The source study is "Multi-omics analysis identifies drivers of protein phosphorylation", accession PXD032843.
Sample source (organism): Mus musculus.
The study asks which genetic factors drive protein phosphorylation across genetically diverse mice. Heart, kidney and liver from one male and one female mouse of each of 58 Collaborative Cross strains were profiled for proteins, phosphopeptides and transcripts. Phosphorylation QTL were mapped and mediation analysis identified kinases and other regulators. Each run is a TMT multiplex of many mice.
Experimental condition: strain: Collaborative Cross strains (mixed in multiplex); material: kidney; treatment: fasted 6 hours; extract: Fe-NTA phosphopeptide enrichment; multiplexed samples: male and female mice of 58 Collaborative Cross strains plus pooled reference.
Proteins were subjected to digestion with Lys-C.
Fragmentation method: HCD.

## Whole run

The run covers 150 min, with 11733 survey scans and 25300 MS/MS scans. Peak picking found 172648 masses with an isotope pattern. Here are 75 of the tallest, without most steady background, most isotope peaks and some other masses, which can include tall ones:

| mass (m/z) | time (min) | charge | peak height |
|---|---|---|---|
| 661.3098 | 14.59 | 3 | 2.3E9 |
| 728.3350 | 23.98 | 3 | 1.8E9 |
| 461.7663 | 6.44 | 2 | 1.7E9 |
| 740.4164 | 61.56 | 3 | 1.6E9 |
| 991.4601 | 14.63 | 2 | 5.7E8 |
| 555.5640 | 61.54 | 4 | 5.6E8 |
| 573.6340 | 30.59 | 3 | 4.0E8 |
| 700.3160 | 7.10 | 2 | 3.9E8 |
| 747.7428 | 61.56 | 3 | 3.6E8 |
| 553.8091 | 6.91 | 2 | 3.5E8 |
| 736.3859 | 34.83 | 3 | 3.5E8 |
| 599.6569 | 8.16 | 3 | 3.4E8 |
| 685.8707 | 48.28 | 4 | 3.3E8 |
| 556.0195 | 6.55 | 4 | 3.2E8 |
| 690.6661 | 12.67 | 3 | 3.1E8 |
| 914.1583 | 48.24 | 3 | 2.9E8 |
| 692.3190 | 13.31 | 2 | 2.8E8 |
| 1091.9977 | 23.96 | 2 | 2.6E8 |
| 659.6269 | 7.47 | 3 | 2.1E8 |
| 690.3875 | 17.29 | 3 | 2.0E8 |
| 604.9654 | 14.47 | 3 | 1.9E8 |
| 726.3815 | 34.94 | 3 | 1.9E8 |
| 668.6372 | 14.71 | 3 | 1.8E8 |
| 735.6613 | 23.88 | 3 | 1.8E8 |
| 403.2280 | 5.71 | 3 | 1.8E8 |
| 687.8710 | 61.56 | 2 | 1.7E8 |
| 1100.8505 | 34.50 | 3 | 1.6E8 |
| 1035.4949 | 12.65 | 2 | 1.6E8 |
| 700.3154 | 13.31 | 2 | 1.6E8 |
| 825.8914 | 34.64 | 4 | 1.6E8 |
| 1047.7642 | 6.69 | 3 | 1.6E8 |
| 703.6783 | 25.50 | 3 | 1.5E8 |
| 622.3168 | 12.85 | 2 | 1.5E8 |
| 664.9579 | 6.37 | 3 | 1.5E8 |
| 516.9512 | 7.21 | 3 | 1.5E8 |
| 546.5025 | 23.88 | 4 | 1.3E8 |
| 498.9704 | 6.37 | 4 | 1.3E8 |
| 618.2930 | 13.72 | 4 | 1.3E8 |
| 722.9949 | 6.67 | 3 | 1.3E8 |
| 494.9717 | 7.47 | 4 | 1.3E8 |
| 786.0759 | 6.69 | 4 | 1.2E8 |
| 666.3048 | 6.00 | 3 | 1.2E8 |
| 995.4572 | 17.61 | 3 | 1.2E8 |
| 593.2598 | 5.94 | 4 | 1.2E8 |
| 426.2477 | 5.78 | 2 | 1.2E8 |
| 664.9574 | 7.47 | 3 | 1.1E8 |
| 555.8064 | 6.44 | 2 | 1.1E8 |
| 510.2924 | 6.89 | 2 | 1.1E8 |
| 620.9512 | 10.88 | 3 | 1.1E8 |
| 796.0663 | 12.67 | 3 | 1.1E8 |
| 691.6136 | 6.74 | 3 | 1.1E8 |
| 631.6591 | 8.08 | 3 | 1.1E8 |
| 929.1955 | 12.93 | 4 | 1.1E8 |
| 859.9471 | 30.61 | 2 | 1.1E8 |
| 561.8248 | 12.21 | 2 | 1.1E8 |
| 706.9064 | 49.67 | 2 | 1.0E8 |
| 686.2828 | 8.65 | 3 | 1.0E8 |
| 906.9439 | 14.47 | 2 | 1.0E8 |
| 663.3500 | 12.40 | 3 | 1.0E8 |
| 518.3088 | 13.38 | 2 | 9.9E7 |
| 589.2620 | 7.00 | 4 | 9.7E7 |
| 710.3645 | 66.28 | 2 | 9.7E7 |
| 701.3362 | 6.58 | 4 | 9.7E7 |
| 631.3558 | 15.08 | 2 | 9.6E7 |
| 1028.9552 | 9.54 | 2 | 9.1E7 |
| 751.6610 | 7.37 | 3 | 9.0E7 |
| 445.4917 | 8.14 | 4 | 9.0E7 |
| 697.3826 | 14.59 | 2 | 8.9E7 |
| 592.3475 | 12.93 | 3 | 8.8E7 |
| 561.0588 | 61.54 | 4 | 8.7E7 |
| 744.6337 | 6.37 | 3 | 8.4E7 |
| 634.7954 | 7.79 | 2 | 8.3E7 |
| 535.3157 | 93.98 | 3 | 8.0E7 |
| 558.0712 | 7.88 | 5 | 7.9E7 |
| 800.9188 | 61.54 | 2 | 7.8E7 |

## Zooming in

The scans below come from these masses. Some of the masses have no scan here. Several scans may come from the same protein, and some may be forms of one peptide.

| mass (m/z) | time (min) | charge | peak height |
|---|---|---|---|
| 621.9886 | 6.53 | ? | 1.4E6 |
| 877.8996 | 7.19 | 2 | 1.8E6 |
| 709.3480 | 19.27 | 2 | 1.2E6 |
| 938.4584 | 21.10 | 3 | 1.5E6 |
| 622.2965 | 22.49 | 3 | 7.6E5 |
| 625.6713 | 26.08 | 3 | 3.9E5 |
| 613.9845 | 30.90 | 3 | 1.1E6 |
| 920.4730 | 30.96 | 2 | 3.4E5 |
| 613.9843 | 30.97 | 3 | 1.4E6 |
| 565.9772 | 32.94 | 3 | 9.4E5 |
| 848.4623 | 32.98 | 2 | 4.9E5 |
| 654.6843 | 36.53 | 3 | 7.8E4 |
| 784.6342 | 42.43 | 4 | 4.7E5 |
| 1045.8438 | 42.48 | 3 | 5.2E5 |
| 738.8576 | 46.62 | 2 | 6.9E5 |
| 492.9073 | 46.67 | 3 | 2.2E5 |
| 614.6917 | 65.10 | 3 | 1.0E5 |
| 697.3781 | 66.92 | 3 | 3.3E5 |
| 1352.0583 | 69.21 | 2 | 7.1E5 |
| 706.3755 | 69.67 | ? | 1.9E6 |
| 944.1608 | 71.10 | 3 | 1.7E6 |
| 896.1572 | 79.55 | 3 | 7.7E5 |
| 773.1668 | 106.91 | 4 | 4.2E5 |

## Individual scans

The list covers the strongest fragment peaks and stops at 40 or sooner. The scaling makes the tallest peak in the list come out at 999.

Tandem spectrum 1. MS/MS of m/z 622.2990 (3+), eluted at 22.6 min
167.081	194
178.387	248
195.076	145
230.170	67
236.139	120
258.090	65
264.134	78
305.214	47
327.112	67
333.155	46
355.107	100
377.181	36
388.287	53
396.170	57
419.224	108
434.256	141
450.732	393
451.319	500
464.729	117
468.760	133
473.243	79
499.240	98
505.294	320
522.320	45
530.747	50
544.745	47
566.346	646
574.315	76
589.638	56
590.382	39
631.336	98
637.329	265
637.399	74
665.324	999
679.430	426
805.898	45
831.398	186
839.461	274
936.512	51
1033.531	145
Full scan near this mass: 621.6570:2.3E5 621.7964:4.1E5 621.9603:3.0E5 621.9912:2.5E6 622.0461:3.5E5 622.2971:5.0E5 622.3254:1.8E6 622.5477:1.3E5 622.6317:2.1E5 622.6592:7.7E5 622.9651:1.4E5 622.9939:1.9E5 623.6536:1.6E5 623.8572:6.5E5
Matched peaks:
451.319: y1
566.346: y2
679.430: y3
839.461: y4
936.512: y5
468.760: y5^2
434.256: b1
505.294: b2
665.324: b3
831.398: b5-H3PO4
637.329: a3
589.638: precursor-H3PO4^3
258.090: internal C[+57.0215]P
305.214: tag ion
Possible peptides:
- [+304.2071]-EAC[+57.0215]PS[+79.9663]PC[+57.0215]LDK[+304.2071] (very high, 99%)
Source protein: FERM, ARHGEF and pleckstrin domain-containing protein 2 (Farp2, Q91VS8)

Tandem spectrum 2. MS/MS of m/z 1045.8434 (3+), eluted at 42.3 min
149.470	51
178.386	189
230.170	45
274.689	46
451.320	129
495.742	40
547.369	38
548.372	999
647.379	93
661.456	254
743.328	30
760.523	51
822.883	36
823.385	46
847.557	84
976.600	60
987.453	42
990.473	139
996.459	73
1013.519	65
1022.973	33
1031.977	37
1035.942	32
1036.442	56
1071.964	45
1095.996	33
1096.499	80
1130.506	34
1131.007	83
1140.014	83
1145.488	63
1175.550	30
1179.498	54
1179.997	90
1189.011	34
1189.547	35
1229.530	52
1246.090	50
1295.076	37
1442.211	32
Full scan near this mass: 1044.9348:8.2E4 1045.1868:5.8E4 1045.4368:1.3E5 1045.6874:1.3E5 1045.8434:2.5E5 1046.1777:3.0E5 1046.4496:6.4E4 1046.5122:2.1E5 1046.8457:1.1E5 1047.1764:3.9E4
Matched peaks:
451.320: y1
548.372: y2
274.689: y2^2
661.456: y3
760.523: y4
847.557: y5
976.600: y6
647.379: b3
990.473: b6-H3PO4
495.742: b6-H3PO4^2
822.883: b12-H3PO4^2
1035.942: b16-H2O^2
1036.442: b16-NH3^2
1095.996: b18-H3PO4^2
1179.498: b19-H2O^2
1179.997: b19-NH3^2
1229.530: b20-NH3^2
823.385: b12-H3PO4^2 iso1
1096.499: b18-H3PO4^2 iso1
Possible peptides:
- [+304.2071]-RADNC[+57.0215]S[+79.9663]PVAEEETTGSAESVLPK[+304.2071] (high, 85%)
Source protein: Protein TANC1 (Tanc1, Q0VGY8)

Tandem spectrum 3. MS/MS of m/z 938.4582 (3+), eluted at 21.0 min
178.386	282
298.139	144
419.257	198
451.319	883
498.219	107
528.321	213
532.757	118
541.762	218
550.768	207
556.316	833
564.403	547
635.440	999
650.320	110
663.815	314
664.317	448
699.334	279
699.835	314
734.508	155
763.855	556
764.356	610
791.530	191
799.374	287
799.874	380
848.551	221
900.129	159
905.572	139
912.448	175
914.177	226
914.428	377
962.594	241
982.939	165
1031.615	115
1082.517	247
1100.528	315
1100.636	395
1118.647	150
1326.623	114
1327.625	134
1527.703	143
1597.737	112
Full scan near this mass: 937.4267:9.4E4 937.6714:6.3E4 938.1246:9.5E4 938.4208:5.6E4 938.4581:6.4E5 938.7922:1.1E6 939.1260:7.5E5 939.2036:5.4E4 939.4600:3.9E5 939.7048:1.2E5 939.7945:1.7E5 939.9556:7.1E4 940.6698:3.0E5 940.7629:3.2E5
Matched peaks:
451.319: y1
564.403: y2
635.440: y3
734.508: y4
791.530: y5
848.551: y6
905.572: y7
962.594: y8
419.257: b1
556.316: b2
912.448: b6
1100.528: b8
550.768: b8^2
1326.623: b10
663.815: b10^2
699.334: b11^2
763.855: b12^2
1597.737: b13
799.374: b13^2
1031.615: y9-H3PO4
1118.647: y10-H3PO4
1082.517: b8-H2O
541.762: b8-H2O^2
528.321: a2
298.139: internal PEA
498.219: internal PEAEA
664.317: b10^2 iso1
699.835: b11^2 iso1
764.356: b12^2 iso1
799.874: b13^2 iso1
1327.625: b10 iso1
Possible peptides:
- [+304.2071]-NHPGSDTSPEAEASS[+79.9663]GGGGVALK[+304.2071] (high, 85%)
- [+304.2071]-NHPGSDTSPEAEAS[+79.9663]SGGGGVALK[+304.2071] (very low, 10%)
The site of the modification is ambiguous.
Source protein: Large neutral amino acids transporter small subunit 2 (Slc7a8, Q9QXW9)

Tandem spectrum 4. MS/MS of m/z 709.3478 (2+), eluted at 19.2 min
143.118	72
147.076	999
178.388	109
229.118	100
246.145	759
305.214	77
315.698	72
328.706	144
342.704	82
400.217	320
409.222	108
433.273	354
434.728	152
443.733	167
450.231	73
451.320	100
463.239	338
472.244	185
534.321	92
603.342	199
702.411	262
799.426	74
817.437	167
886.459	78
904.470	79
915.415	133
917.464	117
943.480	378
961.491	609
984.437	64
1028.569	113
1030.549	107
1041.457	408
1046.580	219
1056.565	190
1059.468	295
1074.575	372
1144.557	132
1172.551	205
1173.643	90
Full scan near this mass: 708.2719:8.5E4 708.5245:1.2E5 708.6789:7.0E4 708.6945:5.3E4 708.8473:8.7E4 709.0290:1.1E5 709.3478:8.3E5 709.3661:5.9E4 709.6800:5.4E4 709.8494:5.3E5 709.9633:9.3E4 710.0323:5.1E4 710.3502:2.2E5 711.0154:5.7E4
Matched peaks:
147.076: y1
246.145: y2
433.273: b1
534.321: b2
915.415: b5
1059.468: b7
1172.551: b8
229.118: y2-NH3
603.342: b3-H3PO4
702.411: b4-H3PO4
817.437: b5-H3PO4
904.470: b6-H3PO4
984.437: b6-H2O
961.491: b7-H3PO4
1041.457: b7-H2O
1074.575: b8-H3PO4
1173.643: b9-H3PO4
1144.557: a8
305.214: tag ion
Possible peptides:
- [+304.2071]-QTS[+79.9663]VDSGIVQ (very high, 98%)
Source protein: Dedicator of cytokinesis protein 1 (Dock1, Q8BUR4)

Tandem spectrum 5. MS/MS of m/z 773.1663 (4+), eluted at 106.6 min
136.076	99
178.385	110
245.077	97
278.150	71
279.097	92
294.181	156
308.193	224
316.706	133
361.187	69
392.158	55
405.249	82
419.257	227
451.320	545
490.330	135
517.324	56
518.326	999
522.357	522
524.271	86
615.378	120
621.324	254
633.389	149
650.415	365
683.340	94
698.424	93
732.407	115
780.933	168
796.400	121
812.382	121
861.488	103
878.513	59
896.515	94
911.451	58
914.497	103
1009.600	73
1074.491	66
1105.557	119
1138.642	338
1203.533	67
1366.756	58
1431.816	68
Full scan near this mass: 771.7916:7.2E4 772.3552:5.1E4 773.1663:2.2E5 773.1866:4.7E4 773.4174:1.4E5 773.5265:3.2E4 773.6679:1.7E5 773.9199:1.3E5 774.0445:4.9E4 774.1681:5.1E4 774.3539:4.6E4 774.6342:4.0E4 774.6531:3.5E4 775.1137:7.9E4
Matched peaks:
451.320: y1
522.357: y2
650.415: y3
1366.756: y9
732.407: y10^2
780.933: y11^2
419.257: b1
518.326: b2
615.378: b3
896.515: b6
1009.600: b7
1138.642: b8
633.389: y3-NH3
1431.816: b11-H3PO4
490.330: a2
245.077: internal DE
279.097: internal YD
294.181: internal VPP
308.193: internal PPL
392.158: internal PLT[+79.9663]
405.249: internal PPPL
524.271: internal PPSIE
621.324: internal PPPSIE
683.340: internal PPPLYD
136.076: Imm-Y
Possible peptides:
- [+304.2071]-NVPPPSIEPLT[+79.9663]PPPLYDEVQAK[+304.2071] (very high, 99%)
Source protein: Transmembrane protein 51 (Tmem51, Q99LG1)

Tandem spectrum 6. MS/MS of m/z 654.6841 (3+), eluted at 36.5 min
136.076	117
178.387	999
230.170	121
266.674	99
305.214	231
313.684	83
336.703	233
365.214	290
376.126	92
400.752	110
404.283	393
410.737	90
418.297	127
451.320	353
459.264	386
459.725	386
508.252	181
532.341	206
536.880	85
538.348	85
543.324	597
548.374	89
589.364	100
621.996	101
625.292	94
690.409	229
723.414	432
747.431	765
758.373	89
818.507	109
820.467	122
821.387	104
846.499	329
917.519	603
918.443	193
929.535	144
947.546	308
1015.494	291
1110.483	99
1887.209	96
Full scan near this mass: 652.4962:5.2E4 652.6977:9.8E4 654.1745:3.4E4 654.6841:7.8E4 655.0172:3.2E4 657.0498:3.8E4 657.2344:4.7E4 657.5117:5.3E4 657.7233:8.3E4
Matched peaks:
543.324: y5
821.387: y7
918.443: y8
459.725: y8^2
1015.494: y9
508.252: y9^2
404.283: b1
532.341: b2
589.364: b3
690.409: b4
747.431: b5
846.499: b6
947.546: b7
313.684: y6-H3PO4^2
723.414: y7-H3PO4
820.467: y8-H3PO4
410.737: y8-H3PO4^2
917.519: y9-H3PO4
459.264: y9-H3PO4^2
929.535: b7-H2O
818.507: a6
376.126: internal PPT[+79.9663]
305.214: tag ion
Possible peptides:
- [+304.2071]-VQGTGVTPPPT[+79.9663]PLGTR (very high, 98%)
Source protein: Pyridoxal-dependent decarboxylase domain-containing protein 1 (Pdxdc1, Q99K01)

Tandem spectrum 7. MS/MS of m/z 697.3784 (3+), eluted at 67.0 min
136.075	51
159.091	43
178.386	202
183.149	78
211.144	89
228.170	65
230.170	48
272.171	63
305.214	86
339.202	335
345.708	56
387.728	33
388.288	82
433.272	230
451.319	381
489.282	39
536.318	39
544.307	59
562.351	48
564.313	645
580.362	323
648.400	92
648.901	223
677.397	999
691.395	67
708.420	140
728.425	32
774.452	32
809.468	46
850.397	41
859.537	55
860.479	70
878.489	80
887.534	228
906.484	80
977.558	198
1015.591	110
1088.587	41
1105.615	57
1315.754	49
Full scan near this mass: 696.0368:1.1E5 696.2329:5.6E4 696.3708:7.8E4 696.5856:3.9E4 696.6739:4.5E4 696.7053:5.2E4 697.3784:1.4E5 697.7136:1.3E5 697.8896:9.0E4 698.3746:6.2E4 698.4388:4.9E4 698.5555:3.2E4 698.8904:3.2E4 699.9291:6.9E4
Matched peaks:
451.319: y1
580.362: y2
708.420: y3
809.468: y4
433.272: b1
564.313: b2
677.397: b3
774.452: b4
887.534: b5
1015.591: b6
562.351: y2-H2O
345.708: y3-H2O^2
878.489: y5-H3PO4
977.558: y6-H3PO4
489.282: y6-H3PO4^2
1105.615: y7-H3PO4
1315.754: y9-H3PO4
536.318: a2
859.537: a5
183.149: internal IP-CO
211.144: internal IP
339.202: internal PLQ
305.214: tag ion
Possible peptides:
- [+304.2071]-QMIPLQVS[+79.9663]TQEK[+304.2071] (very high, 98%)
Source protein: Solute carrier family 22 member 6 (Slc22a6, Q8VC69)

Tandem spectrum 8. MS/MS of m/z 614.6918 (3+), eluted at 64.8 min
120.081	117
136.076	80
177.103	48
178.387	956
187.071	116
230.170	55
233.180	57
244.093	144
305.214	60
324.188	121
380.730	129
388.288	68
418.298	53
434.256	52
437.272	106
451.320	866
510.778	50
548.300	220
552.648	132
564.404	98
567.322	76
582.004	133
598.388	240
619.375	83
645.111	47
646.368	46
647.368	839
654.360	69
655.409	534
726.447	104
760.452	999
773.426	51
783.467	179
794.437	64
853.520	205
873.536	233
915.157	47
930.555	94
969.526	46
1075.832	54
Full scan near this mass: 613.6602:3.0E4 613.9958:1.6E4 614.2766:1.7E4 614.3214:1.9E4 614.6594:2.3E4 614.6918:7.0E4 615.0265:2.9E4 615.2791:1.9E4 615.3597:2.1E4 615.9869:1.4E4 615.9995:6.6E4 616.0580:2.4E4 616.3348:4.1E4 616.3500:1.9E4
Matched peaks:
451.320: y1
598.388: y2
655.409: y3
726.447: y4
783.467: y5
969.526: y7
434.256: b1
548.300: b2
647.368: b3
760.452: b4
873.536: b5
930.555: b6
619.375: a3
187.071: internal GE
244.093: internal GEG
120.081: Imm-F
305.214: tag ion
Possible peptides:
- [+304.2071]-ENVLIGEGAGFK[+304.2071] (very high, 99%)
Source protein: Medium-chain specific acyl-CoA dehydrogenase, mitochondrial (Acadm, P45952)

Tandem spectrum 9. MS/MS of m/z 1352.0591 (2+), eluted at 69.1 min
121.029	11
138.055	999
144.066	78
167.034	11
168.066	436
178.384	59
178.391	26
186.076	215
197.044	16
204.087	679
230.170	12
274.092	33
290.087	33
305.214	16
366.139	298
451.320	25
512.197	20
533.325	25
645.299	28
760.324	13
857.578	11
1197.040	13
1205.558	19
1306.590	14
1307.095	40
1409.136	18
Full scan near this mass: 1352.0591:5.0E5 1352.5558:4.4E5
Matched peaks: -
Possible peptides: no confident match

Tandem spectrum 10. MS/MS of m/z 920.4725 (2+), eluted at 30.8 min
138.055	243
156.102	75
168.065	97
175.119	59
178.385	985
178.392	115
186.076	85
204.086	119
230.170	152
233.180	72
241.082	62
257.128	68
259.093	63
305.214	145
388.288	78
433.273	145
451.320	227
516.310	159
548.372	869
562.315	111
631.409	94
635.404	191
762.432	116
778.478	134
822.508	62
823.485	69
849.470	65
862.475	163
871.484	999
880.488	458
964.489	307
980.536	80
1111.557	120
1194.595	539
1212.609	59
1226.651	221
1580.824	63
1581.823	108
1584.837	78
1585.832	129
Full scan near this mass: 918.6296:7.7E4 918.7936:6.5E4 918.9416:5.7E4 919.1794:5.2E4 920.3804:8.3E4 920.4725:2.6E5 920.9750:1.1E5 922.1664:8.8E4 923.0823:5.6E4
Matched peaks:
451.320: y1
548.372: y2
433.273: b1
562.315: b2
762.432: b4
849.470: b5
964.489: b6
1111.557: b7
631.409: y3-H3PO4
778.478: y4-H3PO4
980.536: y6-H3PO4
1194.595: b8-H3PO4
871.484: precursor-H3PO4^2
305.214: tag ion
Possible peptides:
- [+304.2071]-QETVSDFT[+79.9663]PK[+304.2071] (very high, 99%)
Source protein: Pre-mRNA-processing factor 40 homolog A (Prpf40a, Q9R1C7)

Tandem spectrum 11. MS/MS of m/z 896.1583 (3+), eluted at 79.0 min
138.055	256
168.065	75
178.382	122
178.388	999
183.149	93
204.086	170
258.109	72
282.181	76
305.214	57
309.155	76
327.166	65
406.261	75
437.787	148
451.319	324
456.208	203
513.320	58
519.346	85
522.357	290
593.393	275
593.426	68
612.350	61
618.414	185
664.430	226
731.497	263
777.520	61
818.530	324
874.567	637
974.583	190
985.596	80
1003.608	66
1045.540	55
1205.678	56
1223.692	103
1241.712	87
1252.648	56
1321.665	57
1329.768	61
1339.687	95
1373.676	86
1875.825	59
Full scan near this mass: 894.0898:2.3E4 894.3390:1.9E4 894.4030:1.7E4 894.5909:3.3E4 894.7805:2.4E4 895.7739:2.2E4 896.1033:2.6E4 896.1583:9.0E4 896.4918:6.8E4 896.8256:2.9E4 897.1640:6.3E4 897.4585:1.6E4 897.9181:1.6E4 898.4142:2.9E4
Matched peaks:
451.319: y1
522.357: y2
593.393: y3
664.430: y4
777.520: y5
874.567: y6
437.787: y6^2
1003.608: y7
1329.768: y10
406.261: b1
519.346: b2
618.414: b3
731.497: b4
818.530: b5
985.596: y7-H2O
974.583: b7-H3PO4
1252.648: b9-H2O
1339.687: b10-H2O
258.109: internal QE
282.181: internal PLA
309.155: internal PTQ-H2O
327.166: internal PTQ
456.208: internal PTQE
305.214: tag ion
Possible peptides:
- [+304.2071]-TLVLSSS[+79.9663]PTSPTQEPLAAAK[+304.2071] (moderate, 70%)
- [+304.2071]-TLVLSS[+79.9663]SPTSPTQEPLAAAK[+304.2071] (very low, 25%)
The site of the modification is ambiguous.
Source protein: Rab-3A-interacting protein (Rab3ip, Q68EF0)

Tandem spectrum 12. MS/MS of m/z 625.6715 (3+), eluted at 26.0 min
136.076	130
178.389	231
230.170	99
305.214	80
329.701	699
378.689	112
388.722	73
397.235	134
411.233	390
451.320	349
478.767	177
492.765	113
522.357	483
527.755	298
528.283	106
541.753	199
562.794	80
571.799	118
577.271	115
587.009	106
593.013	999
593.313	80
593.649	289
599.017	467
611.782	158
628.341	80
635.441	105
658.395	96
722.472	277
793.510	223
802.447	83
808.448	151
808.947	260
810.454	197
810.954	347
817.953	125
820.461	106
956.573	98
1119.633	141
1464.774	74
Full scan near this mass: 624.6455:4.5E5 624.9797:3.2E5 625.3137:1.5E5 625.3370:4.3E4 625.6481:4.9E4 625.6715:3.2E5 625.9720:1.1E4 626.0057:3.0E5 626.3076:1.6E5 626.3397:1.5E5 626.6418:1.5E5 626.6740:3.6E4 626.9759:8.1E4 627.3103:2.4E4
Matched peaks:
451.320: y1
522.357: y2
635.441: y3
722.472: y4
793.510: y5
956.573: y6
1119.633: y7
378.689: b3^2
541.753: b5^2
577.271: b6^2
658.395: b3-H3PO4
329.701: b3-H3PO4^2
411.233: b4-H3PO4^2
492.765: b5-H3PO4^2
528.283: b6-H3PO4^2
571.799: b7-H3PO4^2
611.782: b7-H2O^2
628.341: b8-H3PO4^2
593.013: precursor-H3PO4^3
136.076: Imm-Y
305.214: tag ion
Possible peptides:
- [+304.2071]-RNT[+79.9663]YYASIAK[+304.2071] (very high, 99%)
Source protein: Medium-chain specific acyl-CoA dehydrogenase, mitochondrial (Acadm, P45952)

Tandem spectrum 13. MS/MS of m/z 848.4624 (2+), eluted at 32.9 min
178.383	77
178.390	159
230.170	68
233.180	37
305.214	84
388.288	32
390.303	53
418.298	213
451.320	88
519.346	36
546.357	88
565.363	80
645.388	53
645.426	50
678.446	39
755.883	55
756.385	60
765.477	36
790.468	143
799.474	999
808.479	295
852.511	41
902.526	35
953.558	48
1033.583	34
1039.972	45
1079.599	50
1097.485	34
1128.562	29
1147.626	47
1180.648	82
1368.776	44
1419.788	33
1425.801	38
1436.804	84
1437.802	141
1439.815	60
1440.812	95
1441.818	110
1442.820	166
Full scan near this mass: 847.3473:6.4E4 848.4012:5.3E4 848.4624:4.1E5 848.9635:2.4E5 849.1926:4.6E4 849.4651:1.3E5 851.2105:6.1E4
Matched peaks:
451.320: y1
565.363: y2
678.446: y3
765.477: y4
852.511: y5
953.558: y6
418.298: b1
519.346: b2
1079.599: y8-H3PO4
1180.648: y9-H3PO4
645.388: b4-H3PO4
1033.583: b8-H3PO4
1147.626: b9-H3PO4
390.303: a1
799.474: precursor-H3PO4^2
305.214: tag ion
Possible peptides:
- [+304.2071]-LTGS[+79.9663]TSSLNK[+304.2071] (high, 95%)
Source protein: Exocyst complex component 1 (Exoc1, Q8R3S6)

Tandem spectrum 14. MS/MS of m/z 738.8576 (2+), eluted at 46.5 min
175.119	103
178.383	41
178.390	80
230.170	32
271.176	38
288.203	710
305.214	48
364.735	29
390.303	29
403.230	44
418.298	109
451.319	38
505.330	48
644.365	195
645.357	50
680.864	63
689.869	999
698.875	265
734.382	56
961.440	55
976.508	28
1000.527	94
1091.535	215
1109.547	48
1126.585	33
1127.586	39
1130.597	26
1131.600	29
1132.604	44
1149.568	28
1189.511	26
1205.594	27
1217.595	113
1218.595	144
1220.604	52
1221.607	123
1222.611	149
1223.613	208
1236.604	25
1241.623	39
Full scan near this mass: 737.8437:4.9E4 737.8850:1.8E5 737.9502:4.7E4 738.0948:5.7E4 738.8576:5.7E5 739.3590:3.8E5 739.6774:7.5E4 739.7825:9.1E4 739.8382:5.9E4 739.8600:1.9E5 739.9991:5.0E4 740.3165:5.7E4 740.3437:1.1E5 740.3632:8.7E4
Matched peaks:
175.119: y1
288.203: y2
403.230: y3
645.357: y5
418.298: b1
505.330: b2
1189.511: b7
271.176: y2-NH3
961.440: y8-H3PO4
734.382: b4-H3PO4
976.508: b6-H3PO4
1091.535: b7-H3PO4
390.303: a1
689.869: precursor-H3PO4^2
305.214: tag ion
Possible peptides:
- [+304.2071]-LSC[+57.0215]S[+79.9663]LEDLR (very high, 98%)
Source protein: Liprin-beta-2 (Ppfibp2, O35711)

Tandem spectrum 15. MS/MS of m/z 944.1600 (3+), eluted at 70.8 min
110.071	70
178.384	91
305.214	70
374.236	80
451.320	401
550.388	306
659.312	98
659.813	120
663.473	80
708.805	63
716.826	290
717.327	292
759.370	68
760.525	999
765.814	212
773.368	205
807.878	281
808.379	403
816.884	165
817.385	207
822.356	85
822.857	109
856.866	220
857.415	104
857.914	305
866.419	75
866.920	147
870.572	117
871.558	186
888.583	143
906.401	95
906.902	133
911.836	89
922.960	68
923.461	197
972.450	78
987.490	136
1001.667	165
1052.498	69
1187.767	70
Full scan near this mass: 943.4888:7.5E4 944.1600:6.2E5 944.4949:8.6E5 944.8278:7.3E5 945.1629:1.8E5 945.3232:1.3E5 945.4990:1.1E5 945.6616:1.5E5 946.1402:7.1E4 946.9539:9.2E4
Matched peaks:
451.320: y1
550.388: y2
663.473: y3
760.525: y4
888.583: y5
1001.667: y6
1187.767: y8
765.814: b12^2
822.356: b13^2
871.558: y5-NH3
1052.498: b9-H3PO4
659.312: b11-H3PO4^2
716.826: b12-H3PO4^2
773.368: b13-H3PO4^2
816.884: b14-H3PO4^2
856.866: b14-H2O^2
866.419: b15-H3PO4^2
906.401: b15-H2O^2
922.960: b16-H3PO4^2
110.071: Imm-H
305.214: tag ion
659.813: b11-H3PO4^2 iso1
717.327: b12-H3PO4^2 iso1
817.385: b14-H3PO4^2 iso1
822.857: b13^2 iso1
866.920: b15-H3PO4^2 iso1
906.902: b15-H2O^2 iso1
Possible peptides:
- [+304.2071]-S[+79.9663]TSSAMGGSHQDLSVIQPIVK[+304.2071] (low, 55%)
- [+304.2071]-STS[+79.9663]SAMGGSHQDLSVIQPIVK[+304.2071] (very low, 20%)
- [+304.2071]-STSS[+79.9663]AMGGSHQDLSVIQPIVK[+304.2071] (very low, 10%)
- [+304.2071]-ST[+79.9663]SSAMGGSHQDLSVIQPIVK[+304.2071] (very low, 5%)
The site of the modification is ambiguous.
Source protein: Rab-3A-interacting protein (Rab3ip, Q68EF0)

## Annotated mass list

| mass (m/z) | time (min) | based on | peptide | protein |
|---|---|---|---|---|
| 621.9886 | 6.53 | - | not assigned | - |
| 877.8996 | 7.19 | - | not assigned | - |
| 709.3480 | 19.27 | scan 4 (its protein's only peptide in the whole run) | [+304.2071]-QTS[+79.9663]VDSGIVQ | Dock1 (rests on one peptide) |
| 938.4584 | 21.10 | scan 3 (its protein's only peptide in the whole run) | [+304.2071]-NHPGSDTSPEAEASS[+79.9663]GGGGVALK[+304.2071] (site uncertain) | Slc7a8 (rests on one peptide) |
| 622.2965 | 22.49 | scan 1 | [+304.2071]-EAC[+57.0215]PS[+79.9663]PC[+57.0215]LDK[+304.2071] | Farp2 |
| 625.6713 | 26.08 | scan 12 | [+304.2071]-RNT[+79.9663]YYASIAK[+304.2071] | Acadm |
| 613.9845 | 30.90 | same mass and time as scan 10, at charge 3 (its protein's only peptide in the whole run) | [+304.2071]-QETVSDFT[+79.9663]PK[+304.2071] | Prpf40a (rests on one peptide) |
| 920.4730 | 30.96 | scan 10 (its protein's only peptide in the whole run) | [+304.2071]-QETVSDFT[+79.9663]PK[+304.2071] | Prpf40a (rests on one peptide) |
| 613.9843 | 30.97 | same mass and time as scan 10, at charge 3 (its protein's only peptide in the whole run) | [+304.2071]-QETVSDFT[+79.9663]PK[+304.2071] | Prpf40a (rests on one peptide) |
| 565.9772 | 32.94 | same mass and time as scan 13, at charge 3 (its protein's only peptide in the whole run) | [+304.2071]-LTGS[+79.9663]TSSLNK[+304.2071] | Exoc1 (rests on one peptide) |
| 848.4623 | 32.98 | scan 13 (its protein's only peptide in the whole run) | [+304.2071]-LTGS[+79.9663]TSSLNK[+304.2071] | Exoc1 (rests on one peptide) |
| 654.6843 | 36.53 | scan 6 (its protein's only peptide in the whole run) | [+304.2071]-VQGTGVTPPPT[+79.9663]PLGTR | Pdxdc1 (rests on one peptide) |
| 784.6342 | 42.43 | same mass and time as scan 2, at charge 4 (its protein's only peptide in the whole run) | [+304.2071]-RADNC[+57.0215]S[+79.9663]PVAEEETTGSAESVLPK[+304.2071] | Tanc1 (rests on one peptide) |
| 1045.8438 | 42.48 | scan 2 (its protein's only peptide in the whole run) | [+304.2071]-RADNC[+57.0215]S[+79.9663]PVAEEETTGSAESVLPK[+304.2071] | Tanc1 (rests on one peptide) |
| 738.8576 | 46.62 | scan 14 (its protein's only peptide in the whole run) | [+304.2071]-LSC[+57.0215]S[+79.9663]LEDLR | Ppfibp2 (rests on one peptide) |
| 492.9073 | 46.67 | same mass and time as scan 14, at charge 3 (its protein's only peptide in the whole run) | [+304.2071]-LSC[+57.0215]S[+79.9663]LEDLR | Ppfibp2 (rests on one peptide) |
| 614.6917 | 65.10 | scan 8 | [+304.2071]-ENVLIGEGAGFK[+304.2071] | Acadm |
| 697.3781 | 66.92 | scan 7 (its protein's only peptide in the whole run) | [+304.2071]-QMIPLQVS[+79.9663]TQEK[+304.2071] | Slc22a6 (rests on one peptide) |
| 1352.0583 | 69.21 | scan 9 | not assigned | - |
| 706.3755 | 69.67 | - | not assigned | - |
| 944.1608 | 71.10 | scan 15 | [+304.2071]-S[+79.9663]TSSAMGGSHQDLSVIQPIVK[+304.2071] (site uncertain) | Rab3ip |
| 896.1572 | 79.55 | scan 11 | [+304.2071]-TLVLSSS[+79.9663]PTSPTQEPLAAAK[+304.2071] (site uncertain) | Rab3ip |
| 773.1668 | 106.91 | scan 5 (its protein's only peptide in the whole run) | [+304.2071]-NVPPPSIEPLT[+79.9663]PPPLYDEVQAK[+304.2071] | Tmem51 (rests on one peptide) |

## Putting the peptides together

- Scans 8 and 12: 2 peptides of Medium-chain specific acyl-CoA dehydrogenase, mitochondrial (Acadm, P45952). These scans cover residues 260-271 and 349-358 of its 421 residues.
- Scans 11 and 15: 2 peptides of Rab-3A-interacting protein (Rab3ip, Q68EF0). These scans cover residues 209-228 and 240-260 of its 428 residues.